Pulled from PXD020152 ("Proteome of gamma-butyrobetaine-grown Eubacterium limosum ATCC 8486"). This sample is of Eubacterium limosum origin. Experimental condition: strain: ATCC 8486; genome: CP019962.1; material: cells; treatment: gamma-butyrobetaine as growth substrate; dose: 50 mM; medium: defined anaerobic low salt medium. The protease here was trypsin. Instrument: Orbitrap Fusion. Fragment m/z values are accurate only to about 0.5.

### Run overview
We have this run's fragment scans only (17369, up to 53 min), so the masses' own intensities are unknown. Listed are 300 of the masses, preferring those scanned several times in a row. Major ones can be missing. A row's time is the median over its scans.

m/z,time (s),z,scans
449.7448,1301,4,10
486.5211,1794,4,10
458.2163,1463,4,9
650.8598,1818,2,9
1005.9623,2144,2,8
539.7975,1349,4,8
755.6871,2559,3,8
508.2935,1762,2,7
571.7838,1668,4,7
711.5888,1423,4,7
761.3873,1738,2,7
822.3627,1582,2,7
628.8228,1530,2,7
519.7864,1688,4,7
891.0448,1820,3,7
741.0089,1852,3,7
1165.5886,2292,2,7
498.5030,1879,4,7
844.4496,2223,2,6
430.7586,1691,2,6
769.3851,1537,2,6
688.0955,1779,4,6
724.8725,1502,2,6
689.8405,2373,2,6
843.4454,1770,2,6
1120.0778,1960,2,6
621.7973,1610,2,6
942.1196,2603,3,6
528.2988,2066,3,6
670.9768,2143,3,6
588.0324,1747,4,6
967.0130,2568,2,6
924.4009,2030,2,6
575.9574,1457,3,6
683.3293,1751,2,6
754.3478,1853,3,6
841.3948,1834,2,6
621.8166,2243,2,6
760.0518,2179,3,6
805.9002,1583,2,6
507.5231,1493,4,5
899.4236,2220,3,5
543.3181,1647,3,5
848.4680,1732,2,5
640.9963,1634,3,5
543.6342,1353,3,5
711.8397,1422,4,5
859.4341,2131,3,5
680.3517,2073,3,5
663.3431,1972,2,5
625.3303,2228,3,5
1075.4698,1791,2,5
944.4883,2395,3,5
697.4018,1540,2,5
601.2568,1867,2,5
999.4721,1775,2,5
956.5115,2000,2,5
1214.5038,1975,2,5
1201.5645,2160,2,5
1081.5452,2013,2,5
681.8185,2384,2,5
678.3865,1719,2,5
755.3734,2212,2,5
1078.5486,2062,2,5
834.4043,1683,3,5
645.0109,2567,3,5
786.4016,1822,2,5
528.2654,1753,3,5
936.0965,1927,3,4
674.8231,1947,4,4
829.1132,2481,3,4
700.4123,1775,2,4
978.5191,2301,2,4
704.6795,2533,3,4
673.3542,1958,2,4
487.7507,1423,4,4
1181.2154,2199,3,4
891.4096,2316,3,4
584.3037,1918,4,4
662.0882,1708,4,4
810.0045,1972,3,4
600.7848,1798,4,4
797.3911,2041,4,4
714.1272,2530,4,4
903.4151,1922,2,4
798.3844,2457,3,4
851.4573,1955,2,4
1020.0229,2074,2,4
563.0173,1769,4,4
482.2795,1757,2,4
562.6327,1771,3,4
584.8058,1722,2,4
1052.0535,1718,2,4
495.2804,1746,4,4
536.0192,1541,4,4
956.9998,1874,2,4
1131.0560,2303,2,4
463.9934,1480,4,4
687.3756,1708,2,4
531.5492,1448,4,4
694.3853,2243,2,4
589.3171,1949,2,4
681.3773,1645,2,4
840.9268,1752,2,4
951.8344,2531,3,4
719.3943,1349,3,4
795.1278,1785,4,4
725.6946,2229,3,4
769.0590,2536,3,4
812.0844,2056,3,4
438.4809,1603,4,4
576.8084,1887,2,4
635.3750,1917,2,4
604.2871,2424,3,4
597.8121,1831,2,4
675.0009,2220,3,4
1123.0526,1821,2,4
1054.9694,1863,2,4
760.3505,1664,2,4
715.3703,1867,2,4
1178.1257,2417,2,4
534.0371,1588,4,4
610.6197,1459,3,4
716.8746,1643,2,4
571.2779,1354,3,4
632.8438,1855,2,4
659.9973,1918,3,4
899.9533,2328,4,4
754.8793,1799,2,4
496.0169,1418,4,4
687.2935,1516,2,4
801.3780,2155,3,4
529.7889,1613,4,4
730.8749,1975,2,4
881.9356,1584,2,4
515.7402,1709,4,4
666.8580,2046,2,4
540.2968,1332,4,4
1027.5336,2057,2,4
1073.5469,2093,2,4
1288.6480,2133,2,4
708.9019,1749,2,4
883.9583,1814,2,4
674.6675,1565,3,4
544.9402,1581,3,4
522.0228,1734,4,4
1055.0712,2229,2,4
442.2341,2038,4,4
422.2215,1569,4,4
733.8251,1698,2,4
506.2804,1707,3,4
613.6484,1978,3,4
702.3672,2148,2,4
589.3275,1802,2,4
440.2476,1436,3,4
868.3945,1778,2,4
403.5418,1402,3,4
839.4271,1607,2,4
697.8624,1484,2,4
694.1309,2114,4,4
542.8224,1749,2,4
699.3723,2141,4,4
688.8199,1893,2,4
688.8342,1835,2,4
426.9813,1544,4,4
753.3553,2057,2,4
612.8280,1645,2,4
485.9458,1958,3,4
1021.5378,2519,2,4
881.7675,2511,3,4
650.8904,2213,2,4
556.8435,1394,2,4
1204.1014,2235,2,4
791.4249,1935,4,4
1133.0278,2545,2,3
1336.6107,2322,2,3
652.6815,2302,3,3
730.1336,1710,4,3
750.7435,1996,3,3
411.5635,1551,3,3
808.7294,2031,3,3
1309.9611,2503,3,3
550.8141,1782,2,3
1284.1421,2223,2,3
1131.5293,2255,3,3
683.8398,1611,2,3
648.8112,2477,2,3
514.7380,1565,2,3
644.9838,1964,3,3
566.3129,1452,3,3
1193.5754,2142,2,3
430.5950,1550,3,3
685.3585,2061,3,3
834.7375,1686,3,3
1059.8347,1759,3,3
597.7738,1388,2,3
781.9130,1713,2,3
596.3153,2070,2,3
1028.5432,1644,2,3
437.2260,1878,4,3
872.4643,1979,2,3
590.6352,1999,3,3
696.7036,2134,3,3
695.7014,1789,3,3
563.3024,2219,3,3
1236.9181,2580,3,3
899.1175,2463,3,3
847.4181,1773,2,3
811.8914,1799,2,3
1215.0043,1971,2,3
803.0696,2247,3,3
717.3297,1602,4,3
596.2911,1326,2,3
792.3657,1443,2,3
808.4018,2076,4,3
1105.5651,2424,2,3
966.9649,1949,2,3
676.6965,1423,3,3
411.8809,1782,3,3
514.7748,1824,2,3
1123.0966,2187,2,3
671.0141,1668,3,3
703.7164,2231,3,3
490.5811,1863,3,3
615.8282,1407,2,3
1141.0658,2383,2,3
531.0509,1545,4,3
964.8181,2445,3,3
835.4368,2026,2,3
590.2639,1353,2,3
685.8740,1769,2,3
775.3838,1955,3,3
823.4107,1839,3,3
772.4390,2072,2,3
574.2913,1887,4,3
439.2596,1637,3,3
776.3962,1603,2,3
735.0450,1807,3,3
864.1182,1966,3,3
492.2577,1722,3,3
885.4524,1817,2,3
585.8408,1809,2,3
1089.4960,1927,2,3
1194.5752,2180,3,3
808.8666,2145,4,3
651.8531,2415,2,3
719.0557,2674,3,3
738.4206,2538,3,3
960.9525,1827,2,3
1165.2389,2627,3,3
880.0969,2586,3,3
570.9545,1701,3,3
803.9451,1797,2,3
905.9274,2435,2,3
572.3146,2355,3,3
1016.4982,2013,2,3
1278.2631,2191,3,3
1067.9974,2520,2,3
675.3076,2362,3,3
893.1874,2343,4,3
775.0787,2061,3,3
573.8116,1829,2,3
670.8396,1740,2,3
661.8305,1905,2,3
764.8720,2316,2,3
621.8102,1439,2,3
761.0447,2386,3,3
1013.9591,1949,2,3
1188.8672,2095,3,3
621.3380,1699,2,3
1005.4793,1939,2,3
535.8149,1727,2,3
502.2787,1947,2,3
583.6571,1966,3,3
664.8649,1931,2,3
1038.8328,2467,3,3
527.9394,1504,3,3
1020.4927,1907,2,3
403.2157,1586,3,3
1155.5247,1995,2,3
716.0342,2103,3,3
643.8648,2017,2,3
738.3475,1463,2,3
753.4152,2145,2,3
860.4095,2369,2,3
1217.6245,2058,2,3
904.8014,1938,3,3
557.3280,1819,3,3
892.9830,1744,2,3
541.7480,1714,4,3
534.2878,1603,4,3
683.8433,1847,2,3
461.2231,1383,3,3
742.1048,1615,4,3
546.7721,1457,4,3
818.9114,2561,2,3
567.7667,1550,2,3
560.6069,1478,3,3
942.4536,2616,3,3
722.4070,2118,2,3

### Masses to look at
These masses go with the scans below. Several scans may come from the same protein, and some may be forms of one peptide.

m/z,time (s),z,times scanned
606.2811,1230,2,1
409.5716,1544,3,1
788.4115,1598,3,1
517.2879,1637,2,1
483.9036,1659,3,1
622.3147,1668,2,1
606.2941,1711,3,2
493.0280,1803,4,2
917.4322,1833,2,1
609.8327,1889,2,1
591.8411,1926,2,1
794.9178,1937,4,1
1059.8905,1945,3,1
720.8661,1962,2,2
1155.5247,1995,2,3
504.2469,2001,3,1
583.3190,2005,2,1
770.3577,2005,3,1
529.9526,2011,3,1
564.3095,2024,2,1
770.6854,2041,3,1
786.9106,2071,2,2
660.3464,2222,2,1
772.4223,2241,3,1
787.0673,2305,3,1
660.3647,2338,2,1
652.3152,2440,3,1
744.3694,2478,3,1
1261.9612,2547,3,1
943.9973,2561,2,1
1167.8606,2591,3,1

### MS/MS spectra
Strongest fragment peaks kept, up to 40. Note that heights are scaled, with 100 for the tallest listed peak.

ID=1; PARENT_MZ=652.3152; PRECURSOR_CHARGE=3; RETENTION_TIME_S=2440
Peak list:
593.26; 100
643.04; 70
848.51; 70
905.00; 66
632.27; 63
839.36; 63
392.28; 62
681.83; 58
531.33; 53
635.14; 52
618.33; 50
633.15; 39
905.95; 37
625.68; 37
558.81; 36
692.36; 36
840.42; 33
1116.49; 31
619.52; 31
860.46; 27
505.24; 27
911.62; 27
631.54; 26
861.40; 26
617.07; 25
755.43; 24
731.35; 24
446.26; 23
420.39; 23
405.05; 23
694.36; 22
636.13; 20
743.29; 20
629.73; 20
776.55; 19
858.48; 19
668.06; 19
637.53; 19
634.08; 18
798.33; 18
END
Proposed peptide: MC(+57.02)IPQIDEEFVFDALK
Posterior probability: 90%
Protein: Branched-chain-amino-acid aminotransferase (B2M23_04105, A0AAC9W5C7)
Identified fragments: {"y4": 446.26, "y5": 593.26, "y6": 692.36, "y7": 839.36, "y7²⁺": 420.39, "b3": 405.05, "b6": 743.29, "b7": 858.48, "b9": 1116.49, "b9²⁺": 558.81, "b10²⁺": 632.27, "b11²⁺": 681.83, "b12²⁺": 755.43, "b14²⁺": 848.51, "b15²⁺": 905.00, "y7 13C": 840.42}

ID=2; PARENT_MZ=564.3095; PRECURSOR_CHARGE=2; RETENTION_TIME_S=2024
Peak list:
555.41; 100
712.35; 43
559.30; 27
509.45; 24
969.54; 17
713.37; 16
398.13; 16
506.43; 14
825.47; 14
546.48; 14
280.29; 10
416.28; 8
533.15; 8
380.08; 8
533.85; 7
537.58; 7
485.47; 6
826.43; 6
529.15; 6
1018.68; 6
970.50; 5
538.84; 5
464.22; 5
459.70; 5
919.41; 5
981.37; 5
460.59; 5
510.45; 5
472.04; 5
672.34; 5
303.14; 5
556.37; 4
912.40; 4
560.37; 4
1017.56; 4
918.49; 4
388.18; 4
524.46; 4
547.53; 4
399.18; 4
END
Proposed peptide: GTGSIFTFGIK
Posterior probability: 99%
Protein: O-acetylhomoserine aminocarboxypropyltransferase (B2M23_03855, A0AAC9QSA2)
Identified fragments: {"y4": 464.22, "y6": 712.35, "y7": 825.47, "y9": 969.54, "b4": 303.14, "b5": 416.28, "b10": 981.37, "b5-H2O": 398.13, "a5": 388.18, "precursor-H2O²⁺": 555.41, "y6 13C": 713.37, "y7 13C": 826.43, "y9 13C": 970.50}

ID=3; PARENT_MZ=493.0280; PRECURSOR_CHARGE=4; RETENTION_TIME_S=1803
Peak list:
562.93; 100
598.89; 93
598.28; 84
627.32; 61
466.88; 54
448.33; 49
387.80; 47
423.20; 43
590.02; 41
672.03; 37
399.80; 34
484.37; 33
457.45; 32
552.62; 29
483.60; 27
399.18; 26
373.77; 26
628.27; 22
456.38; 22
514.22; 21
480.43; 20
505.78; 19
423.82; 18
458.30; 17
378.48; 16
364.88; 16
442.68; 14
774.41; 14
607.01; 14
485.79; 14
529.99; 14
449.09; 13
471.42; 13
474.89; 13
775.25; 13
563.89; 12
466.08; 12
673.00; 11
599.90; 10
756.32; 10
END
Proposed peptide: RELDLFANVRPVSVPEK
Posterior probability: 99%
Protein: Isocitrate dehydrogenase (B2M23_14810, A0AAC9W3J3)
Identified fragments: {"y8²⁺": 456.38, "y9²⁺": 505.78, "y10²⁺": 562.93, "y11²⁺": 598.28, "y12²⁺": 672.03, "y12³⁺": 448.33, "b3": 399.18, "b4": 514.22, "b5": 627.32, "b6": 774.41, "b6²⁺": 387.80, "b7²⁺": 423.20, "b8²⁺": 480.43, "b9²⁺": 529.99, "b6-H2O": 756.32, "b5 13C": 628.27}

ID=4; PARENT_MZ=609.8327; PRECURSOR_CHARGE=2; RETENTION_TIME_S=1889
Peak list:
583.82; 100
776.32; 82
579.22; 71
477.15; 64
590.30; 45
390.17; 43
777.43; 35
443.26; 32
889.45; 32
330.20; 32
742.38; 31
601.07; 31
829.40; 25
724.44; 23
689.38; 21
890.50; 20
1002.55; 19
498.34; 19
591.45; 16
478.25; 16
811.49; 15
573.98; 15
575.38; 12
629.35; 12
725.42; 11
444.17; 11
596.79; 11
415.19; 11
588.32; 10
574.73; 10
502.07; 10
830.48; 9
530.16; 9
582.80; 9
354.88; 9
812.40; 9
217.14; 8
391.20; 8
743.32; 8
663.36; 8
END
Proposed peptide: TDIISVLSNEK
Posterior probability: 99%
Protein: Nucleoside hydrolase (B2M23_17740, A0AAC9QX41)
Identified fragments: {"y3": 390.17, "y4": 477.15, "y5": 590.30, "y6": 689.38, "y7": 776.32, "y8": 889.45, "y9": 1002.55, "b2": 217.14, "b3": 330.20, "b4": 443.26, "b5": 530.16, "b6": 629.35, "b7": 742.38, "b8": 829.40, "b7-H2O": 724.44, "b8-H2O": 811.49, "a4": 415.19, "precursor-H2O²⁺": 601.07, "y3 13C": 391.20, "b4 13C": 444.17, "y4 13C": 478.25, "y5 13C": 591.45, "b7-H2O 13C": 725.42, "b7 13C": 743.32, "y7 13C": 777.43, "b8-H2O 13C": 812.40, "b8 13C": 830.48, "y8 13C": 890.50}

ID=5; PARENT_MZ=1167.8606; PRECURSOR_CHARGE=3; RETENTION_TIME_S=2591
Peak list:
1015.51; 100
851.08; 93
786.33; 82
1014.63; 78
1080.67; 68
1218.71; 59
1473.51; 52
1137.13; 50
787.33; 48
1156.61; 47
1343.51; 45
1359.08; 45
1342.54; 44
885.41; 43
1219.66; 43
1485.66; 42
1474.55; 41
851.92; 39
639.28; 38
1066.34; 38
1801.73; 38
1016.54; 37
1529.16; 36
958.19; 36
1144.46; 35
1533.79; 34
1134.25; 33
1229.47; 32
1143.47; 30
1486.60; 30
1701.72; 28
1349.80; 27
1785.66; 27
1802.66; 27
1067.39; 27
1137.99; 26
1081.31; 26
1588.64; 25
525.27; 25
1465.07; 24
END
Proposed peptide: DTGATGAEYAEYLMNTLSQDNLEEVFNSYQK
Posterior probability: 99%
Protein: Isocitrate dehydrogenase (B2M23_14810, A0AAC9W3J3)
Identified fragments: {"y4": 525.27, "y5": 639.28, "y6": 786.33, "y7": 885.41, "y9": 1143.47, "y12": 1485.66, "y14²⁺": 851.08, "y16²⁺": 958.19, "y18²⁺": 1080.67, "y19²⁺": 1137.13, "y20²⁺": 1218.71, "y24²⁺": 1465.07, "y26²⁺": 1529.16, "b12": 1229.47, "b13": 1342.54, "b14": 1473.51, "b17": 1801.73, "b25²⁺": 1359.08, "b25-H2O²⁺": 1349.80, "y8 or y17²⁺": 1014.63, "b11 or b20²⁺": 1066.34, "y6 13C": 787.33, "b13 13C": 1343.51, "b14 13C": 1474.55, "y12 13C": 1486.60, "b17 13C": 1802.66}

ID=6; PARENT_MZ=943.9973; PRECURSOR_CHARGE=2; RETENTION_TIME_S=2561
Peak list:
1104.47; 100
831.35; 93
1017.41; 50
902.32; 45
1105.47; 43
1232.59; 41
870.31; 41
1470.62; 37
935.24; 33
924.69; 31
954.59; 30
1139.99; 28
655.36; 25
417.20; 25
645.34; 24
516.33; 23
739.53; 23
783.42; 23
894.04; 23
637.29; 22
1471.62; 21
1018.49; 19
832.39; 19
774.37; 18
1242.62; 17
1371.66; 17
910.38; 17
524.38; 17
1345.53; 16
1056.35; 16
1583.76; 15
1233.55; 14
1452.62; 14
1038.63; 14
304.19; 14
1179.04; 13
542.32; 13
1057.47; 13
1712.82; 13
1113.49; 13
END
Proposed peptide: SVIELLQSWGEEVIER
Posterior probability: 99%
Protein: Branched-chain-amino-acid aminotransferase (B2M23_04105, A0AAC9W5C7)
Identified fragments: {"y2": 304.19, "y3": 417.20, "y4": 516.33, "y5": 645.34, "y6": 774.37, "y7": 831.35, "y8": 1017.41, "y9": 1104.47, "y10": 1232.59, "y11": 1345.53, "b5": 542.32, "b6": 655.36, "b7": 783.42, "b8": 870.31, "b10": 1113.49, "b11": 1242.62, "b12": 1371.66, "b13": 1470.62, "b14": 1583.76, "b15": 1712.82, "b5-H2O": 524.38, "b6-H2O": 637.29, "b9-H2O": 1038.63, "b13-H2O": 1452.62, "precursor-H2O²⁺": 935.24, "y7 13C": 832.39, "y8 13C": 1018.49, "y9 13C": 1105.47, "y10 13C": 1233.55, "b13 13C": 1471.62}

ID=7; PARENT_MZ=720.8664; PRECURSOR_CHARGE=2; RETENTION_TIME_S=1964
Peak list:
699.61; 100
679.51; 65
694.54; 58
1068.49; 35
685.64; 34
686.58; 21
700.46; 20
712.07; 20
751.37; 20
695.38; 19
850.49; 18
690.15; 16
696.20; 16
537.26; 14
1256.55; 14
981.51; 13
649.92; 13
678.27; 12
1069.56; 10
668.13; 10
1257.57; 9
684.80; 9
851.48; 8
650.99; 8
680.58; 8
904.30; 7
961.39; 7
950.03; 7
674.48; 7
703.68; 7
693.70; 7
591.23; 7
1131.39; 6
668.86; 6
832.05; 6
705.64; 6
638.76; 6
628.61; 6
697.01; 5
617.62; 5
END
Proposed peptide: AIGMSMVDVGGIYK
Posterior probability: 99%
Protein: Nucleoside hydrolase (B2M23_17740, A0AAC9QX41)
Identified fragments: {"y5": 537.26, "y7": 751.37, "y8": 850.49, "y9": 981.51, "y10": 1068.49, "y12": 1256.55, "y13²⁺": 685.64, "b6": 591.23, "b7": 690.15, "b9": 904.30, "b10": 961.39, "b12": 1131.39, "precursor-H2O²⁺": 712.07, "y8 13C": 851.48, "y10 13C": 1069.56, "y12 13C": 1257.57}

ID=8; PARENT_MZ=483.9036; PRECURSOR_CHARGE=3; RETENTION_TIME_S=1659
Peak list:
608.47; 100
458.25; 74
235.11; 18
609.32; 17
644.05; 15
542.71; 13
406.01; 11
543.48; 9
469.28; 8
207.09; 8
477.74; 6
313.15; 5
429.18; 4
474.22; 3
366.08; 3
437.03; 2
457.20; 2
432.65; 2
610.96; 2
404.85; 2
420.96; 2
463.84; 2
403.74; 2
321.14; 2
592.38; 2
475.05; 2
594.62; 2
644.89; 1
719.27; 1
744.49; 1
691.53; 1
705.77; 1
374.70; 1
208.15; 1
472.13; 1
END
Proposed peptide: YAMFEAIHGSAPR
Posterior probability: 99%
Protein: Isocitrate dehydrogenase (B2M23_14810, A0AAC9W3J3)
Identified fragments: {"y10²⁺": 542.71, "y11²⁺": 608.47, "y11³⁺": 406.01, "y12²⁺": 644.05, "b2": 235.11, "b3": 366.08, "a2": 207.09, "y9²⁺ or y5-H2O": 469.28}

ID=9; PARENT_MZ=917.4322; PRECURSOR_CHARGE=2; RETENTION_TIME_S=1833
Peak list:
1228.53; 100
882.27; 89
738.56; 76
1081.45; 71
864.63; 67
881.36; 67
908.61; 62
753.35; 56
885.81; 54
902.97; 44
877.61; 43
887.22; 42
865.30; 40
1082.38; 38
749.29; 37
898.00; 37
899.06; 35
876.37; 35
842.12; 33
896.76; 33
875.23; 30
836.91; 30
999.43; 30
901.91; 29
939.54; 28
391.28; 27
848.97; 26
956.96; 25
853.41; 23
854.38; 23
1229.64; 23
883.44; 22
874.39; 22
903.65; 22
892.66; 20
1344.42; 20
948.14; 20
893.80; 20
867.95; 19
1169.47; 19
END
Proposed peptide: IYDTLFGM(+15.99)QTGTVEDK
Posterior probability: 90%
Protein: Branched-chain-amino-acid aminotransferase (B2M23_04105, A0AAC9W5C7)
Identified fragments: {"y3": 391.28, "y7": 749.29, "y10": 1081.45, "y11": 1228.53, "b6": 753.35, "b8-H2O": 939.54, "b10-NH3": 1169.47, "precursor-H2O²⁺": 908.61, "y10 13C": 1082.38, "y11 13C": 1229.64}

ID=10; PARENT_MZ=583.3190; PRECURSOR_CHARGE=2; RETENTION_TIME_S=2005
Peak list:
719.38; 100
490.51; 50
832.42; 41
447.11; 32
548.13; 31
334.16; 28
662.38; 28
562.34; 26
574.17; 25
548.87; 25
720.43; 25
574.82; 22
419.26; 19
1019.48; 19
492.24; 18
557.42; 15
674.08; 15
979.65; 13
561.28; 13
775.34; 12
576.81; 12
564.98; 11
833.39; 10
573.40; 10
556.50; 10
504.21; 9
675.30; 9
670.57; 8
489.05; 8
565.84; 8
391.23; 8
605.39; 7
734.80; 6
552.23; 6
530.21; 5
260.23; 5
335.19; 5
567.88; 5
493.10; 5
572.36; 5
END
Proposed peptide: GEFIGGLTMLK
Posterior probability: 99%
Protein: Precorrin-6Y C5,15-methyltransferase (Decarboxylating) subunit CbiT (cbiT, A0ABT5USV8)
Identified fragments: {"y2": 260.23, "y3": 391.23, "y4": 492.24, "y5": 605.39, "y6": 662.38, "y7": 719.38, "y8": 832.42, "y9": 979.65, "y9²⁺": 490.51, "b3": 334.16, "b4": 447.11, "b5": 504.21, "b6": 561.28, "b8": 775.34, "b10": 1019.48, "a4": 419.26, "precursor-H2O²⁺": 574.17, "y4 13C": 493.10, "y7 13C": 720.43, "y8 13C": 833.39}

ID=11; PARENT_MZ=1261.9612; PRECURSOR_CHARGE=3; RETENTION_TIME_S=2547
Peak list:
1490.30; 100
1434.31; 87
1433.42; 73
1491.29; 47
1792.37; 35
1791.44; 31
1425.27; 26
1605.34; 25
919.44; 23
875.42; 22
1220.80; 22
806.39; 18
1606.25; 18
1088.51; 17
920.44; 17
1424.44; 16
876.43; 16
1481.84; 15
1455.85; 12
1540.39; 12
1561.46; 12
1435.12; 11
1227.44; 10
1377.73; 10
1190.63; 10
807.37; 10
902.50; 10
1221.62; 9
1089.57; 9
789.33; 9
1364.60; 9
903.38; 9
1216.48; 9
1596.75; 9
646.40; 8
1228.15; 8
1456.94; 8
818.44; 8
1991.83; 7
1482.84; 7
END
Proposed peptide: SQFNVMVLPNLYGDILTDEAAEFQGGVGTAGSANIGK
Posterior probability: 60%
Protein: Isocitrate dehydrogenase (B2M23_14810, A0AAC9W3J3), if the peptide is right
Identified fragments: {"y7": 646.40, "y9": 818.44, "y10": 875.42, "y13": 1088.51, "y14": 1216.48, "y29²⁺": 1433.42, "b7": 806.39, "b8": 919.44, "y29-H2O²⁺": 1424.44, "b7-NH3": 789.33, "b8-NH3": 902.50, "b7 13C": 807.37, "y10 13C": 876.43, "b8 13C": 920.44, "y13 13C": 1089.57}

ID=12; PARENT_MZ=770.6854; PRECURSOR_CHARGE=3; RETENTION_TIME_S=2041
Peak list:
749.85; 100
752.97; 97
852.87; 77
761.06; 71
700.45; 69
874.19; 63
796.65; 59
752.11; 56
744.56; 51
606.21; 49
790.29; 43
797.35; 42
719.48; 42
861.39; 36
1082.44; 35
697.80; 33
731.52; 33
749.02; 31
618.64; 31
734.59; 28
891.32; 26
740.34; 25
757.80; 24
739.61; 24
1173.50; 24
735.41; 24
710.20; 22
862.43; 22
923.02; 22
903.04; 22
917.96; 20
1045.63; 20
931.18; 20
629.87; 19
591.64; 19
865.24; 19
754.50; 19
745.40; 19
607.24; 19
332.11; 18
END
Proposed peptide: TTFVDPDDPANFEAAIN(+0.98)ENTK
Posterior probability: 50%
Runners-up: TTFVDPDDPANFEAAINEN(+0.98)TK 40%
These differ only in where the modification sits.
Protein: O-acetylhomoserine aminocarboxypropyltransferase (B2M23_03855, A0AAC9QSA2)
Identified fragments (first sequence): {"y5": 606.21, "y6": 719.48, "y7": 790.29, "y8": 861.39, "y13²⁺": 710.20, "y16²⁺": 874.19, "y17²⁺": 931.18, "b8": 891.32, "b11": 1173.50, "b14²⁺": 761.06, "b15²⁺": 796.65, "b16²⁺": 852.87, "b20²⁺": 1082.44, "y19-H2O²⁺": 1045.63, "b3-H2O": 332.11, "y5 13C": 607.24, "y8 13C": 862.43}

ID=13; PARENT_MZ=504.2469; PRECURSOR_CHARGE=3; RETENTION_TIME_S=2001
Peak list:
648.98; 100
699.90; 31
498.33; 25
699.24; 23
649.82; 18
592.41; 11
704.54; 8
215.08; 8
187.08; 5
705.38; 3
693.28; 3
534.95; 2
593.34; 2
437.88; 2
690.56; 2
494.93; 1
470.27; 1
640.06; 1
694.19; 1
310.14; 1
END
Proposed peptide: ITIDEFVDMYHK
Posterior probability: 99%
Protein: Branched-chain-amino-acid aminotransferase (B2M23_04105, A0AAC9W5C7)
Identified fragments: {"y5": 693.28, "y8²⁺": 534.95, "y9²⁺": 592.41, "y10²⁺": 648.98, "y11²⁺": 699.24, "b2": 215.08, "a2": 187.08, "precursor-H2O³⁺": 498.33, "y5 13C": 694.19}

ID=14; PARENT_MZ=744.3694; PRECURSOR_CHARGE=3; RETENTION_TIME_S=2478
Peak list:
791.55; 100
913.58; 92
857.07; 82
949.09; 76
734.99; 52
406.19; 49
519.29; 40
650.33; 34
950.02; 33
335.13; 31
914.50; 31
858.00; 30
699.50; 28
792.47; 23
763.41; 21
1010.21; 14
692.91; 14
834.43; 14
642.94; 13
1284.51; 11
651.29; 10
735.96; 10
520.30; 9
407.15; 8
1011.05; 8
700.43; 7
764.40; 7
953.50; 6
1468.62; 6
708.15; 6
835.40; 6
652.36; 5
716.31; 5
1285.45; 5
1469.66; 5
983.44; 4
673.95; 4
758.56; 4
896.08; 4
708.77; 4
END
Proposed peptide: VIIDC(+57.02)DPGIDDALAIMLAC(+57.02)R
Posterior probability: 99%
Protein: Nucleoside hydrolase (B2M23_17740, A0AAC9QX41)
Identified fragments: {"y2": 335.13, "y3": 406.19, "y4": 519.29, "y5": 650.33, "y6": 763.41, "y7": 834.43, "y14²⁺": 758.56, "y16²⁺": 896.08, "y17²⁺": 953.50, "y18²⁺": 1010.21, "b6": 716.31, "b9": 983.44, "b12": 1284.51, "b12²⁺": 642.94, "b13²⁺": 699.50, "b14": 1468.62, "b14²⁺": 734.99, "b15²⁺": 791.55, "b16²⁺": 857.07, "b17²⁺": 913.58, "b18²⁺": 949.09, "y3 13C": 407.15, "y4 13C": 520.30, "y5 13C": 651.29, "y6 13C": 764.40, "y7 13C": 835.40, "b12 13C": 1285.45, "b14 13C": 1469.66}

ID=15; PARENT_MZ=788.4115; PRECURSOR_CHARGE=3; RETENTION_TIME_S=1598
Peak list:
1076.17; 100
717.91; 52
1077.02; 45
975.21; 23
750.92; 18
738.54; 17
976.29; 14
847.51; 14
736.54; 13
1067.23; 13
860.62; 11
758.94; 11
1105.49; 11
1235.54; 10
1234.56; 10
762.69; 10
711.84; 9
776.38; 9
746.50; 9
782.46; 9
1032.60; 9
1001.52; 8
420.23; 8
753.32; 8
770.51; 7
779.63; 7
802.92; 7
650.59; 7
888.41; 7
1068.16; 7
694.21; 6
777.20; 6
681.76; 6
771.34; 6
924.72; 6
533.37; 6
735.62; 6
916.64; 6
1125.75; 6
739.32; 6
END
Proposed peptide: IVSDTKDELKEEETNVITTAK
Posterior probability: 99%
Protein: Uncharacterized protein (B2M23_18760, A0AAC9W476)
Identified fragments: {"y4": 420.23, "y5": 533.37, "y7": 746.50, "y8": 847.51, "y10": 1105.49, "y11": 1234.56, "y12²⁺": 681.76, "y13²⁺": 738.54, "y14²⁺": 802.92, "y15²⁺": 860.62, "y16²⁺": 924.72, "y17²⁺": 975.21, "y17³⁺": 650.59, "y18²⁺": 1032.60, "y19²⁺": 1076.17, "y19³⁺": 717.91, "y20²⁺": 1125.75, "y20³⁺": 750.92, "b8": 888.41, "b9": 1001.52, "b12²⁺": 694.21, "b13²⁺": 758.94, "y19-H2O²⁺": 1067.23, "precursor-H2O³⁺": 782.46}

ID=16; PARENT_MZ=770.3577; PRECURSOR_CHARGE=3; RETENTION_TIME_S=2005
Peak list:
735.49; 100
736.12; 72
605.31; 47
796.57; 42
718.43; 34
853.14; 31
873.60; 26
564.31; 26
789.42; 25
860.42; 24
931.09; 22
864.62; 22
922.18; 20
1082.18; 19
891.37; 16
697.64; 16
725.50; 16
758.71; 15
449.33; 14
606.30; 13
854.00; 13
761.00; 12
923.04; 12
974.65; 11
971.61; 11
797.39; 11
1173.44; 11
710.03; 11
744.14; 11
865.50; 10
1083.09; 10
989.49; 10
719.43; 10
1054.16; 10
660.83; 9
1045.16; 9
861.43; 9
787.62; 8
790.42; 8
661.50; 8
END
Proposed peptide: TTFVDPDDPANFEAAINENTK
Posterior probability: 99%
Protein: O-acetylhomoserine aminocarboxypropyltransferase (B2M23_03855, A0AAC9QSA2)
Identified fragments: {"y5": 605.31, "y6": 718.43, "y7": 789.42, "y8": 860.42, "y9": 989.49, "y13²⁺": 710.03, "y16²⁺": 873.60, "y17²⁺": 931.09, "y19²⁺": 1054.16, "b4": 449.33, "b5": 564.31, "b8": 891.37, "b11": 1173.44, "b12²⁺": 660.83, "b13²⁺": 725.50, "b14²⁺": 761.00, "b15²⁺": 796.57, "b16²⁺": 853.14, "b18²⁺": 974.65, "b20²⁺": 1082.18, "y19-H2O²⁺": 1045.16, "y5 13C": 606.30, "y6 13C": 719.43, "y7 13C": 790.42, "y8 13C": 861.43}

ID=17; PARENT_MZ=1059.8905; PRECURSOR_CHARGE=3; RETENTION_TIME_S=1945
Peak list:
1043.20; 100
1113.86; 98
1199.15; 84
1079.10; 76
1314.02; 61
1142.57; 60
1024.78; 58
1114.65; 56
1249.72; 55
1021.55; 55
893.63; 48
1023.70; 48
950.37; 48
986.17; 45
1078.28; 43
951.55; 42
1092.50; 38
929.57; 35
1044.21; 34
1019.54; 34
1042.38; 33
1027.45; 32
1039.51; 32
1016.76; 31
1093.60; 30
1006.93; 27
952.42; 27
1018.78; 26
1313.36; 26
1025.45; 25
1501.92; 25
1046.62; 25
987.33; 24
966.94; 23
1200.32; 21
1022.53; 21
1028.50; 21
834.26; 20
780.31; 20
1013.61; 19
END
Proposed peptide: SLVIHPATTTHQQLSGDALLAAGITEDM(+15.99)IR as its M+2 isotope
Posterior probability: 80%
Runners-up: SLVIHPATTTHQQ(+0.98)LSGDALLAAGITEDM(+15.99)IR as its M+1 isotope 5%; SLVIHPATTTHQ(+0.98)QLSGDALLAAGITEDM(+15.99)IR as its M+1 isotope 5%
The extra dalton could be deamidation or an isotope peak.
Protein: O-acetylhomoserine aminocarboxypropyltransferase (B2M23_03855, A0AAC9QSA2)
Identified fragments (first sequence): {"y6": 780.31, "y8": 950.37, "y10": 1092.50, "b18²⁺": 929.57, "b19²⁺": 986.17, "b20²⁺": 1042.38, "b22²⁺": 1113.86, "b23²⁺": 1142.57, "y9 or b10": 1021.55, "y20²⁺ or b21²⁺": 1078.28, "b26²⁺ or y25²⁺": 1314.02, "y10 13C": 1093.60}

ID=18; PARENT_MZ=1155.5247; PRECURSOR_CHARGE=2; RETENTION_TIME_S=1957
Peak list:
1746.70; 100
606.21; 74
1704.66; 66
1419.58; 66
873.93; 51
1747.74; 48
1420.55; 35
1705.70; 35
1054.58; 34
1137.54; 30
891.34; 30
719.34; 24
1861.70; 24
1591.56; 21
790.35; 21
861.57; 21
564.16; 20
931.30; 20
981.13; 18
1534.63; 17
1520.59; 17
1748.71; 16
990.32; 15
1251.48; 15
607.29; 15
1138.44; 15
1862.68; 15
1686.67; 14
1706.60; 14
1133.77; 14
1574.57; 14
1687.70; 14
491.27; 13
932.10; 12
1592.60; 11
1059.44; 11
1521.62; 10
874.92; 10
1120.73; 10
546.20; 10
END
Compared with scan 16, the neutral mass is about 0.98 Da heavier. The peaks in common include that scan's b5, b8, y16²⁺, y17²⁺ and y19²⁺.
Proposed peptide: TTFVDPDDPANFEAAINEN(+0.98)TK
Posterior probability: 50%
Runners-up: TTFVDPDDPANFEAAIN(+0.98)ENTK 45%
These differ only in where the modification sits.
Protein: O-acetylhomoserine aminocarboxypropyltransferase (B2M23_03855, A0AAC9QSA2)
Identified fragments (first sequence): {"y5": 606.21, "y6": 719.34, "y7": 790.35, "y9": 990.32, "y10": 1137.54, "y11": 1251.48, "y13": 1419.58, "y14": 1534.63, "y16": 1746.70, "y16²⁺": 873.93, "y17": 1861.70, "y17²⁺": 931.30, "y18²⁺": 981.13, "y19²⁺": 1054.58, "b5": 564.16, "b8": 891.34, "b10": 1059.44, "b14": 1520.59, "b15": 1591.56, "b16": 1704.66, "b5-H2O": 546.20, "b15-NH3": 1574.57, "b16-H2O": 1686.67, "y5 13C": 607.29, "y10 13C": 1138.44, "y13 13C": 1420.55, "b14 13C": 1521.62, "b15 13C": 1592.60, "b16 13C": 1705.70, "y16 13C": 1747.74, "y17 13C": 1862.68}

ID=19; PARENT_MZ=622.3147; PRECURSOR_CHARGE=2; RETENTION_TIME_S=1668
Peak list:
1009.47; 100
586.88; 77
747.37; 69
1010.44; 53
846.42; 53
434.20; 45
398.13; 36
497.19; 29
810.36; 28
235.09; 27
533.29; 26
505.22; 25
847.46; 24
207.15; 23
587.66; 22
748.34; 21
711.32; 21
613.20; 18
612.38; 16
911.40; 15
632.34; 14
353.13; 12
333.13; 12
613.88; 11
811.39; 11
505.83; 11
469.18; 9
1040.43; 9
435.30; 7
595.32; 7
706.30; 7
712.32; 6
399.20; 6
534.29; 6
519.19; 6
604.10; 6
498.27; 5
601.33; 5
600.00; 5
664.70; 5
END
Proposed peptide: AYYVDVVTEGK
Posterior probability: 99%
Protein: Nucleoside hydrolase (B2M23_17740, A0AAC9QX41)
Identified fragments: {"y3": 333.13, "y4": 434.20, "y5": 533.29, "y6": 632.34, "y7": 747.37, "y8": 846.42, "y9": 1009.47, "y9²⁺": 505.22, "y10²⁺": 586.88, "b2": 235.09, "b3": 398.13, "b4": 497.19, "b5": 612.38, "b6": 711.32, "b7": 810.36, "b8": 911.40, "b9": 1040.43, "a2": 207.15, "a4": 469.18, "precursor-H2O²⁺": 613.20, "b3 13C": 399.20, "y4 13C": 435.30, "b4 13C": 498.27, "y5 13C": 534.29, "b6 13C": 712.32, "y7 13C": 748.34, "b7 13C": 811.39, "y8 13C": 847.46, "y9 13C": 1010.44}

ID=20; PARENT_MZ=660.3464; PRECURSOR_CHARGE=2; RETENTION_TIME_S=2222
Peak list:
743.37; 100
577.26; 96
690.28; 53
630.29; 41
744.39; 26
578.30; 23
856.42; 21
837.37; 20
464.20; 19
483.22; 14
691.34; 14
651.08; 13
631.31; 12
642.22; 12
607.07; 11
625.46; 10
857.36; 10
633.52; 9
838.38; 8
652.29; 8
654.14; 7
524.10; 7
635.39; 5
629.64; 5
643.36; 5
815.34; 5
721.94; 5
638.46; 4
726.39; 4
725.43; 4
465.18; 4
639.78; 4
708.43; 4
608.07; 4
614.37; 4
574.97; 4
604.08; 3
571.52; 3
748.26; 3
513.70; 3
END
Proposed peptide: ASNPIFIITGSAE
Posterior probability: 90%
Protein: Precorrin-6Y C5,15-methyltransferase (Decarboxylating) subunit CbiT (cbiT, A0ABT5USV8)
Identified fragments: {"y5": 464.20, "y6": 577.26, "y7": 690.28, "y8": 837.37, "b5": 483.22, "b6": 630.29, "b7": 743.37, "b8": 856.42, "b7-H2O": 725.43, "b7-NH3": 726.39, "y6 13C": 578.30, "b6 13C": 631.31, "y7 13C": 691.34, "b7 13C": 744.39, "y8 13C": 838.38, "b8 13C": 857.36}

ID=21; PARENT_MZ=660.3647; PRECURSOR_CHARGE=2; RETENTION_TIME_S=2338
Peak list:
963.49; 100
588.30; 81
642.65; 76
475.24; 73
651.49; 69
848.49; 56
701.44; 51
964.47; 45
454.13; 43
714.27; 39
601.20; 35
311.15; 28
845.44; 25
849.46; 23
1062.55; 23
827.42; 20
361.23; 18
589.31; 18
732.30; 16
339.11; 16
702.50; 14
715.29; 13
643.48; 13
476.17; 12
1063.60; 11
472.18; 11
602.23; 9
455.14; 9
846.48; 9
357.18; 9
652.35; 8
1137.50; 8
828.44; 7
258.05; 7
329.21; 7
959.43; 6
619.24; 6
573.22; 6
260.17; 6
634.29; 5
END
Proposed peptide: EGAVDFILNTLK
Posterior probability: 99%
Protein: Nucleoside hydrolase (B2M23_17740, A0AAC9QX41)
Identified fragments: {"y2": 260.17, "y3": 361.23, "y4": 475.24, "y5": 588.30, "y6": 701.44, "y7": 848.49, "y8": 963.49, "y9": 1062.55, "b3": 258.05, "b4": 357.18, "b5": 472.18, "b6": 619.24, "b7": 732.30, "b8": 845.44, "b9": 959.43, "b4-H2O": 339.11, "b5-H2O": 454.13, "b6-H2O": 601.20, "b7-H2O": 714.27, "b8-H2O": 827.42, "a4": 329.21, "precursor-H2O²⁺": 651.49, "b5-H2O 13C": 455.14, "y4 13C": 476.17, "y5 13C": 589.31, "b6-H2O 13C": 602.23, "y6 13C": 702.50, "b7-H2O 13C": 715.29, "b8-H2O 13C": 828.44, "b8 13C": 846.48, "y7 13C": 849.46, "y8 13C": 964.47, "y9 13C": 1063.60}

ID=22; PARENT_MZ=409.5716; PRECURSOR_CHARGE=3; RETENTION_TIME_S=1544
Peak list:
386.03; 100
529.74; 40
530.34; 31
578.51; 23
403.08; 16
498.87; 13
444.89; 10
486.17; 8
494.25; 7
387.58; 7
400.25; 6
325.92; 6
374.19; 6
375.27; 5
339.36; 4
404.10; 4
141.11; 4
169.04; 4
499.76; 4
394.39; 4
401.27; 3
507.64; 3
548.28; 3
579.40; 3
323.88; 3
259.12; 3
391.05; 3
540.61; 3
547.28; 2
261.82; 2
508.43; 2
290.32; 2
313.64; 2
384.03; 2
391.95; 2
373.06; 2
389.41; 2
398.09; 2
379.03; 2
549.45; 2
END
Proposed peptide: APAVLEEIKEK
Posterior probability: 99%
Protein: Precorrin-6Y C5,15-methyltransferase (Decarboxylating) subunit CbiT (cbiT, A0ABT5USV8)
Identified fragments: {"y7²⁺": 444.89, "y8²⁺": 494.25, "y9²⁺": 529.74, "y10²⁺": 578.51, "y10³⁺": 386.03, "b2": 169.04, "b8-H2O²⁺": 403.08, "a2": 141.11}

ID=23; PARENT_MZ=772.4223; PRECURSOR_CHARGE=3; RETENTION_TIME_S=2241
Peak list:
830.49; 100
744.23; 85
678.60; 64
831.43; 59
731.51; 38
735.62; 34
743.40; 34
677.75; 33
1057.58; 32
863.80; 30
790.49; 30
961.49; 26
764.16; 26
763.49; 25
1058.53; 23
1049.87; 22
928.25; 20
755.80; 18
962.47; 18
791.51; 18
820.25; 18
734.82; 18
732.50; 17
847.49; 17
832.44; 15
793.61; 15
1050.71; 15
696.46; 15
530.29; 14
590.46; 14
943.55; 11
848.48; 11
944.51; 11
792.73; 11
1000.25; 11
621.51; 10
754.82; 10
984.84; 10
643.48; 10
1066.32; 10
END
Proposed peptide: AIYIESLGNPSINIVDVEAVAK
Posterior probability: 99%
Protein: O-acetylhomoserine aminocarboxypropyltransferase (B2M23_03855, A0AAC9QSA2)
Identified fragments: {"y7": 731.51, "y8": 830.49, "y9": 943.55, "y10": 1057.58, "y15²⁺": 763.49, "y16²⁺": 820.25, "y17²⁺": 863.80, "y18²⁺": 928.25, "y19²⁺": 984.84, "y20²⁺": 1066.32, "b5": 590.46, "b7": 790.49, "b8": 847.49, "b9": 961.49, "b14²⁺": 743.40, "b19²⁺": 1000.25, "b20²⁺": 1049.87, "y13²⁺ or b13-H2O²⁺": 677.75, "y7 13C": 732.50, "b7 13C": 791.51, "y8 13C": 831.43, "b8 13C": 848.48, "b9 13C": 962.47}

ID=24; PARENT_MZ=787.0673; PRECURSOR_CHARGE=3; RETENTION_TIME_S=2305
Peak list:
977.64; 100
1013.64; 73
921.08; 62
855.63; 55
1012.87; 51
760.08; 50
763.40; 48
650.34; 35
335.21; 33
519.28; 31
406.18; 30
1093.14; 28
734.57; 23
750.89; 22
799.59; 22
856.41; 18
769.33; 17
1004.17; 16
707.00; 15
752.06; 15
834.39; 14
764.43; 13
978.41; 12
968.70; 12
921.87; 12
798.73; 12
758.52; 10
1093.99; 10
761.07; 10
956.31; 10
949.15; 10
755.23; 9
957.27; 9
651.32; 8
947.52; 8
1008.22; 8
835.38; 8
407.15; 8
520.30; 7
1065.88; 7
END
Against scan 14, the neutral mass is about 128.09 Da heavier. The peaks in common include that scan's y2, y3, y4, y5, y6, y7 and y14²⁺. Moved by the same mass, divided by the ion's charge: that scan's b12²⁺ to 707.00 (b13²⁺ here), b14²⁺ to 798.73 (b15²⁺ here), b15²⁺ to 855.63 (b16²⁺ here), b16²⁺ to 921.08 (b17²⁺ here), b17²⁺ to 977.64 (b18²⁺ here).
Proposed peptide: KVIIDC(+57.02)DPGIDDALAIMLAC(+57.02)R
Posterior probability: 90%
Protein: Nucleoside hydrolase (B2M23_17740, A0AAC9QX41)
Identified fragments: {"y2": 335.21, "y3": 406.18, "y4": 519.28, "y5": 650.34, "y6": 763.40, "y7": 834.39, "y8": 947.52, "y14²⁺": 758.52, "b13²⁺": 707.00, "b15²⁺": 798.73, "b16²⁺": 855.63, "b17²⁺": 921.08, "b18²⁺": 977.64, "b19²⁺": 1012.87, "b20²⁺": 1093.14, "b18-H2O²⁺": 968.70, "b19-H2O²⁺": 1004.17, "y3 13C": 407.15, "y4 13C": 520.30, "y5 13C": 651.32, "y6 13C": 764.43, "y7 13C": 835.38}

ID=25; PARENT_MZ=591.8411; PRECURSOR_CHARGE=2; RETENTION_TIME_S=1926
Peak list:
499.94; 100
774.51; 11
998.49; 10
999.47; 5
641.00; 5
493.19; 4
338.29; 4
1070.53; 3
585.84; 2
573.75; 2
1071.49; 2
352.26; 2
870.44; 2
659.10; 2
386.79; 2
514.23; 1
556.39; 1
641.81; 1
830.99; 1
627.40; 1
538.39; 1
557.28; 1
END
Proposed peptide: AIPNDVLAELK
Posterior probability: 90%
Protein: Isocitrate dehydrogenase (B2M23_14810, A0AAC9W3J3)
Identified fragments: {"y9": 998.49, "y9²⁺": 499.94, "b5-H2O": 493.19, "y9 13C": 999.47}

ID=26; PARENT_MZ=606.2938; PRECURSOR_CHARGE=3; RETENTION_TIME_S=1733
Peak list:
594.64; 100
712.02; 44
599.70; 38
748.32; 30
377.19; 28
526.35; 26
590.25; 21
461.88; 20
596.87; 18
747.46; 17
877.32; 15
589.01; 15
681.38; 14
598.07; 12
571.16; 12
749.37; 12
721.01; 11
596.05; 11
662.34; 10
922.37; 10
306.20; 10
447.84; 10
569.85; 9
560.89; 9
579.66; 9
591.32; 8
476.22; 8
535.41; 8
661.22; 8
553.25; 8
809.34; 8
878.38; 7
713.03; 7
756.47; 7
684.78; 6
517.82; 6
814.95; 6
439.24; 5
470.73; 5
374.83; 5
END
Proposed peptide: EGDKWPNIESANVAMR
Posterior probability: 99%
Protein: Isocitrate dehydrogenase (B2M23_14810, A0AAC9W3J3)
Identified fragments: {"y2": 306.20, "y3": 377.19, "y4": 476.22, "y5": 590.25, "y6": 661.22, "y7": 748.32, "y7²⁺": 374.83, "y8": 877.32, "y8²⁺": 439.24, "y10²⁺": 553.25, "b8²⁺": 470.73, "b9²⁺": 535.41, "b13²⁺": 721.01, "b14²⁺": 756.47, "b7-H2O": 809.34, "b8-H2O": 922.37, "b8-H2O²⁺": 461.88, "b9-H2O²⁺": 526.35, "b10-H2O²⁺": 569.85, "b12-H2O²⁺": 662.34, "b13-H2O²⁺": 712.02, "b14-H2O²⁺": 747.46, "y5 13C": 591.32, "y7 13C": 749.37, "y8 13C": 878.38}

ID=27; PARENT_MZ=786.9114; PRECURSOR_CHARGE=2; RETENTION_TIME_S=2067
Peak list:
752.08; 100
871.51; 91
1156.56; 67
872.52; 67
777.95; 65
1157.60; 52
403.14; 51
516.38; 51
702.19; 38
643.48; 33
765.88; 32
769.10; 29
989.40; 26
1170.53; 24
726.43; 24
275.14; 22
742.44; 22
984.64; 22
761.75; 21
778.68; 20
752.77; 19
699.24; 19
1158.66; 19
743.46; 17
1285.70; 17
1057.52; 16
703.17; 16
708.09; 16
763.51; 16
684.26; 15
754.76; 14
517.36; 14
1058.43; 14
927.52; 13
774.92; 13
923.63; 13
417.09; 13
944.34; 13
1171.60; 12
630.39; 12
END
Proposed peptide: unassigned

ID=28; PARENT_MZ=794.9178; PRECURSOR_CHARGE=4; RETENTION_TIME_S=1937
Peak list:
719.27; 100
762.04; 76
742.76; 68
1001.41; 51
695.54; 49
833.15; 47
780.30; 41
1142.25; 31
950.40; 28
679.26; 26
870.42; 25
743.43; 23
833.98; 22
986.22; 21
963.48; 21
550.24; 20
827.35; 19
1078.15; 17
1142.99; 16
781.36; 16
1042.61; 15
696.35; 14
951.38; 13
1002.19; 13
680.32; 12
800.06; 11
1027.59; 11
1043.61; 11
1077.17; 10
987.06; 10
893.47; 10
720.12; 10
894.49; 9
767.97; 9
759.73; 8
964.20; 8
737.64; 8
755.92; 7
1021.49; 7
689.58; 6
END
Proposed peptide: SLVIHPATTTHQQLSGDALLAAGITEDM(+15.99)IR as its M+1 isotope
Posterior probability: 90%
Protein: O-acetylhomoserine aminocarboxypropyltransferase (B2M23_03855, A0AAC9QSA2)
Identified fragments: {"y5": 679.26, "y6": 780.30, "y7": 893.47, "y8": 950.40, "b19²⁺": 986.22, "b20²⁺": 1042.61, "b22³⁺": 742.76, "b23²⁺": 1142.25, "b23³⁺": 762.04, "b25³⁺": 833.15, "b29³⁺": 1001.41, "y4 or b5": 550.24, "b20³⁺ or y13²⁺": 695.54, "y20³⁺ or b21³⁺": 719.27, "y20²⁺ or b21²⁺": 1078.15, "y5 13C": 680.32, "y8 13C": 951.38}

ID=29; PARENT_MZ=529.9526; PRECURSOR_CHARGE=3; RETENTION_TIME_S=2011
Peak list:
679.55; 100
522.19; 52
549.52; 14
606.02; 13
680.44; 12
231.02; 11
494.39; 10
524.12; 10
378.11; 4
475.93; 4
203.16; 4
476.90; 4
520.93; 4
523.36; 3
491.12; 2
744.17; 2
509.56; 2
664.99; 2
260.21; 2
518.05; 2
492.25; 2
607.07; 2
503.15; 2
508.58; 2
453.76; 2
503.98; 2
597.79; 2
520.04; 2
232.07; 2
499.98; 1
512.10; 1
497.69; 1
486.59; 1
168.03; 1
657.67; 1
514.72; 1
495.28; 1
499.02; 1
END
Proposed peptide: TEFIFPVHDIEIK
Posterior probability: 99%
Protein: Amidotransferase (B2M23_09865, A0AAC9QU28)
Identified fragments: {"y8²⁺": 475.93, "y9²⁺": 549.52, "y10²⁺": 606.02, "y11²⁺": 679.55, "y12²⁺": 744.17, "b2": 231.02, "b3": 378.11, "b4": 491.12, "a2": 203.16, "precursor-H2O³⁺": 524.12}

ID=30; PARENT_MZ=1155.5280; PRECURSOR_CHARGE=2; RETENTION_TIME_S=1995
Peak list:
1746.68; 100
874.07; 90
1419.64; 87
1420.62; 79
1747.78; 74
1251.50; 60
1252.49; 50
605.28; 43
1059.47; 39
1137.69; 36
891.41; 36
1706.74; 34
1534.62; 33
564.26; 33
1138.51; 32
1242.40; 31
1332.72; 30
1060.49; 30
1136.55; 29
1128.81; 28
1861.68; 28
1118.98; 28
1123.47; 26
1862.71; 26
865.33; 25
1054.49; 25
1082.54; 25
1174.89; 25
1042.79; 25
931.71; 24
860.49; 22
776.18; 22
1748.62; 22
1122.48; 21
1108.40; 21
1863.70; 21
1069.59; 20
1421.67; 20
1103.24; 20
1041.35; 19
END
Relative to scan 16, the neutral mass is about 0.99 Da heavier. Shared peaks include that scan's b5, b8, y5, y8, y16²⁺ and y19²⁺.
Proposed peptide: TTFVDPDDPAN(+0.98)FEAAINENTK
Posterior probability: 90%
Protein: O-acetylhomoserine aminocarboxypropyltransferase (B2M23_03855, A0AAC9QSA2)
Identified fragments: {"y5": 605.28, "y8": 860.49, "y10": 1136.55, "y11": 1251.50, "y13": 1419.64, "y14": 1534.62, "y16": 1746.68, "y16²⁺": 874.07, "y17": 1861.68, "y17²⁺": 931.71, "y19²⁺": 1054.49, "b5": 564.26, "b7": 776.18, "b8": 891.41, "b10": 1059.47, "b10-H2O": 1041.35, "b10 13C": 1060.49, "y11 13C": 1252.49, "y13 13C": 1420.62, "y16 13C": 1747.78, "y17 13C": 1862.71}

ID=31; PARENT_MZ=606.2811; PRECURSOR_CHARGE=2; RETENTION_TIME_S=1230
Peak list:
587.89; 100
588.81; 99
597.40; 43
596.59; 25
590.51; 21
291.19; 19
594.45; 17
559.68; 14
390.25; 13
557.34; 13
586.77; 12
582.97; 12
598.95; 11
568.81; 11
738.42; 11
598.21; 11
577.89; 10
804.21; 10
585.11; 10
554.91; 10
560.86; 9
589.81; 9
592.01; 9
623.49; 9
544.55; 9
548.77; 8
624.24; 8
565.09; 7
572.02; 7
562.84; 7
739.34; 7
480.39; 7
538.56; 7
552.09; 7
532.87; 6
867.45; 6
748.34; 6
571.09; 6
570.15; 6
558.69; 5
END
Proposed peptide: ENTEGGYAVGSK
Posterior probability: 90%
Protein: Isocitrate dehydrogenase (B2M23_14810, A0AAC9W3J3)
Identified fragments: {"y3": 291.19, "y4": 390.25, "y6": 624.24, "y8": 738.42, "y9": 867.45, "y11-H2O²⁺": 532.87, "b6-H2O": 570.15, "b6-NH3": 571.09, "b8-H2O": 804.21, "precursor-H2O²⁺": 597.40}

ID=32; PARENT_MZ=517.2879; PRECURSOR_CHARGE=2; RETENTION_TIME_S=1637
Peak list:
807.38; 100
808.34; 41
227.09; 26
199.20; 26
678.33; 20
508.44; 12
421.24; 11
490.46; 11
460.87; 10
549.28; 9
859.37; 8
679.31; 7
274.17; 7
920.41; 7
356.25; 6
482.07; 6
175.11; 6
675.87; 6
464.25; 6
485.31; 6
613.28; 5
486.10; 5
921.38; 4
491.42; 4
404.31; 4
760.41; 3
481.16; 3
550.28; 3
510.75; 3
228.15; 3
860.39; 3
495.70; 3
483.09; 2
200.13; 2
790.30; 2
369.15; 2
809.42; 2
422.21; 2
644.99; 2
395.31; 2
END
Proposed peptide: ILEEQFVR
Posterior probability: 99%
Protein: Isocitrate dehydrogenase (B2M23_14810, A0AAC9W3J3)
Identified fragments: {"y1": 175.11, "y2": 274.17, "y3": 421.24, "y4": 549.28, "y5": 678.33, "y6": 807.38, "y7": 920.41, "y7²⁺": 460.87, "b2": 227.09, "b3": 356.25, "b4": 485.31, "b5": 613.28, "b6": 760.41, "b7": 859.37, "y6-NH3": 790.30, "a2": 199.20, "precursor-H2O²⁺": 508.44, "y3 13C": 422.21, "y4 13C": 550.28, "y5 13C": 679.31, "y6 13C": 808.34, "b7 13C": 860.39, "y7 13C": 921.38}

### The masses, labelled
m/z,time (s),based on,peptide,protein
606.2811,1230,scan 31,ENTEGGYAVGSK,Isocitrate dehydrogenase (A0AAC9W3J3)
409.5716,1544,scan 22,APAVLEEIKEK,cbiT
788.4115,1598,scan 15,IVSDTKDELKEEETNVITTAK,Uncharacterized protein (A0AAC9W476)
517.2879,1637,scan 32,ILEEQFVR,Isocitrate dehydrogenase (A0AAC9W3J3)
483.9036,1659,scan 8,YAMFEAIHGSAPR,Isocitrate dehydrogenase (A0AAC9W3J3)
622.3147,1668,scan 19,AYYVDVVTEGK,Nucleoside hydrolase (A0AAC9QX41)
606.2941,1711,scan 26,EGDKWPNIESANVAMR,Isocitrate dehydrogenase (A0AAC9W3J3)
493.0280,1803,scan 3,RELDLFANVRPVSVPEK,Isocitrate dehydrogenase (A0AAC9W3J3)
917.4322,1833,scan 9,IYDTLFGM(+15.99)QTGTVEDK,Branched-chain-amino-acid aminotransferase (A0AAC9W5C7)
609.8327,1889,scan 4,TDIISVLSNEK,Nucleoside hydrolase (A0AAC9QX41)
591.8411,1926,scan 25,AIPNDVLAELK,Isocitrate dehydrogenase (A0AAC9W3J3)
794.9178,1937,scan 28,SLVIHPATTTHQQLSGDALLAAGITEDM(+15.99)IR as its M+1 isotope,O-acetylhomoserine aminocarboxypropyltransferase (A0AAC9QSA2)
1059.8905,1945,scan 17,SLVIHPATTTHQQLSGDALLAAGITEDM(+15.99)IR as its M+2 isotope (uncertain),O-acetylhomoserine aminocarboxypropyltransferase (A0AAC9QSA2)
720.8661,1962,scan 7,AIGMSMVDVGGIYK,Nucleoside hydrolase (A0AAC9QX41)
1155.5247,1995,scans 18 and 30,TTFVDPDDPAN(+0.98)FEAAINENTK,O-acetylhomoserine aminocarboxypropyltransferase (A0AAC9QSA2)
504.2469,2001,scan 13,ITIDEFVDMYHK,Branched-chain-amino-acid aminotransferase (A0AAC9W5C7)
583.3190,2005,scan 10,GEFIGGLTMLK,cbiT
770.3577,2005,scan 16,TTFVDPDDPANFEAAINENTK,O-acetylhomoserine aminocarboxypropyltransferase (A0AAC9QSA2)
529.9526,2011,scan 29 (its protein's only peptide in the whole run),TEFIFPVHDIEIK,Amidotransferase (A0AAC9QU28) (rests on one peptide)
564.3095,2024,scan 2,GTGSIFTFGIK,O-acetylhomoserine aminocarboxypropyltransferase (A0AAC9QSA2)
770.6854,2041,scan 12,TTFVDPDDPANFEAAIN(+0.98)ENTK (site uncertain),O-acetylhomoserine aminocarboxypropyltransferase (A0AAC9QSA2)
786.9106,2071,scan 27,unlabelled,-
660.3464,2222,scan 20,ASNPIFIITGSAE,cbiT
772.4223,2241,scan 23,AIYIESLGNPSINIVDVEAVAK,O-acetylhomoserine aminocarboxypropyltransferase (A0AAC9QSA2)
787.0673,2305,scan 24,KVIIDC(+57.02)DPGIDDALAIMLAC(+57.02)R,Nucleoside hydrolase (A0AAC9QX41)
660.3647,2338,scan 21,EGAVDFILNTLK,Nucleoside hydrolase (A0AAC9QX41)
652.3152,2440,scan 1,MC(+57.02)IPQIDEEFVFDALK,Branched-chain-amino-acid aminotransferase (A0AAC9W5C7)
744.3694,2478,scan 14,VIIDC(+57.02)DPGIDDALAIMLAC(+57.02)R,Nucleoside hydrolase (A0AAC9QX41)
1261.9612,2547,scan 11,SQFNVMVLPNLYGDILTDEAAEFQGGVGTAGSANIGK (uncertain),"Isocitrate dehydrogenase (A0AAC9W3J3), if the peptide is right"
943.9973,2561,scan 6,SVIELLQSWGEEVIER,Branched-chain-amino-acid aminotransferase (A0AAC9W5C7)
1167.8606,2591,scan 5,DTGATGAEYAEYLMNTLSQDNLEEVFNSYQK,Isocitrate dehydrogenase (A0AAC9W3J3)

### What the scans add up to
- Scans 1, 6, 9 and 13: 4 peptides of Branched-chain-amino-acid aminotransferase (B2M23_04105, A0AAC9W5C7). These scans cover residues 100-115, 261-276, 278-289 and 331-346 of its 353 residues.
- Scans 2, 12, 16, 17, 18, 23, 28 and 30: 4 peptides of O-acetylhomoserine aminocarboxypropyltransferase (B2M23_03855, A0AAC9QSA2). These scans cover residues 130-172, 339-349 and 376-405 of its 429 residues.
- Scans 3, 5, 8, 25, 26, 31 and 32: 7 peptides of Isocitrate dehydrogenase (B2M23_14810, A0AAC9W3J3). These scans cover residues 19-26, 99-109, 124-156, 165-176, 304-316 and 371-401 of its 401 residues. Scan 11 may belong here too.
- Scans 4, 7, 14, 19, 21 and 24: 6 peptides of Nucleoside hydrolase (B2M23_17740, A0AAC9QX41). These scans cover residues 5-25, 103-114, 259-283 and 313-323 of its 327 residues.
- Scans 10, 20 and 22: 3 peptides of Precorrin-6Y C5,15-methyltransferase (Decarboxylating) subunit CbiT (cbiT, A0ABT5USV8). These scans cover residues 95-105 and 169-192 of its 192 residues.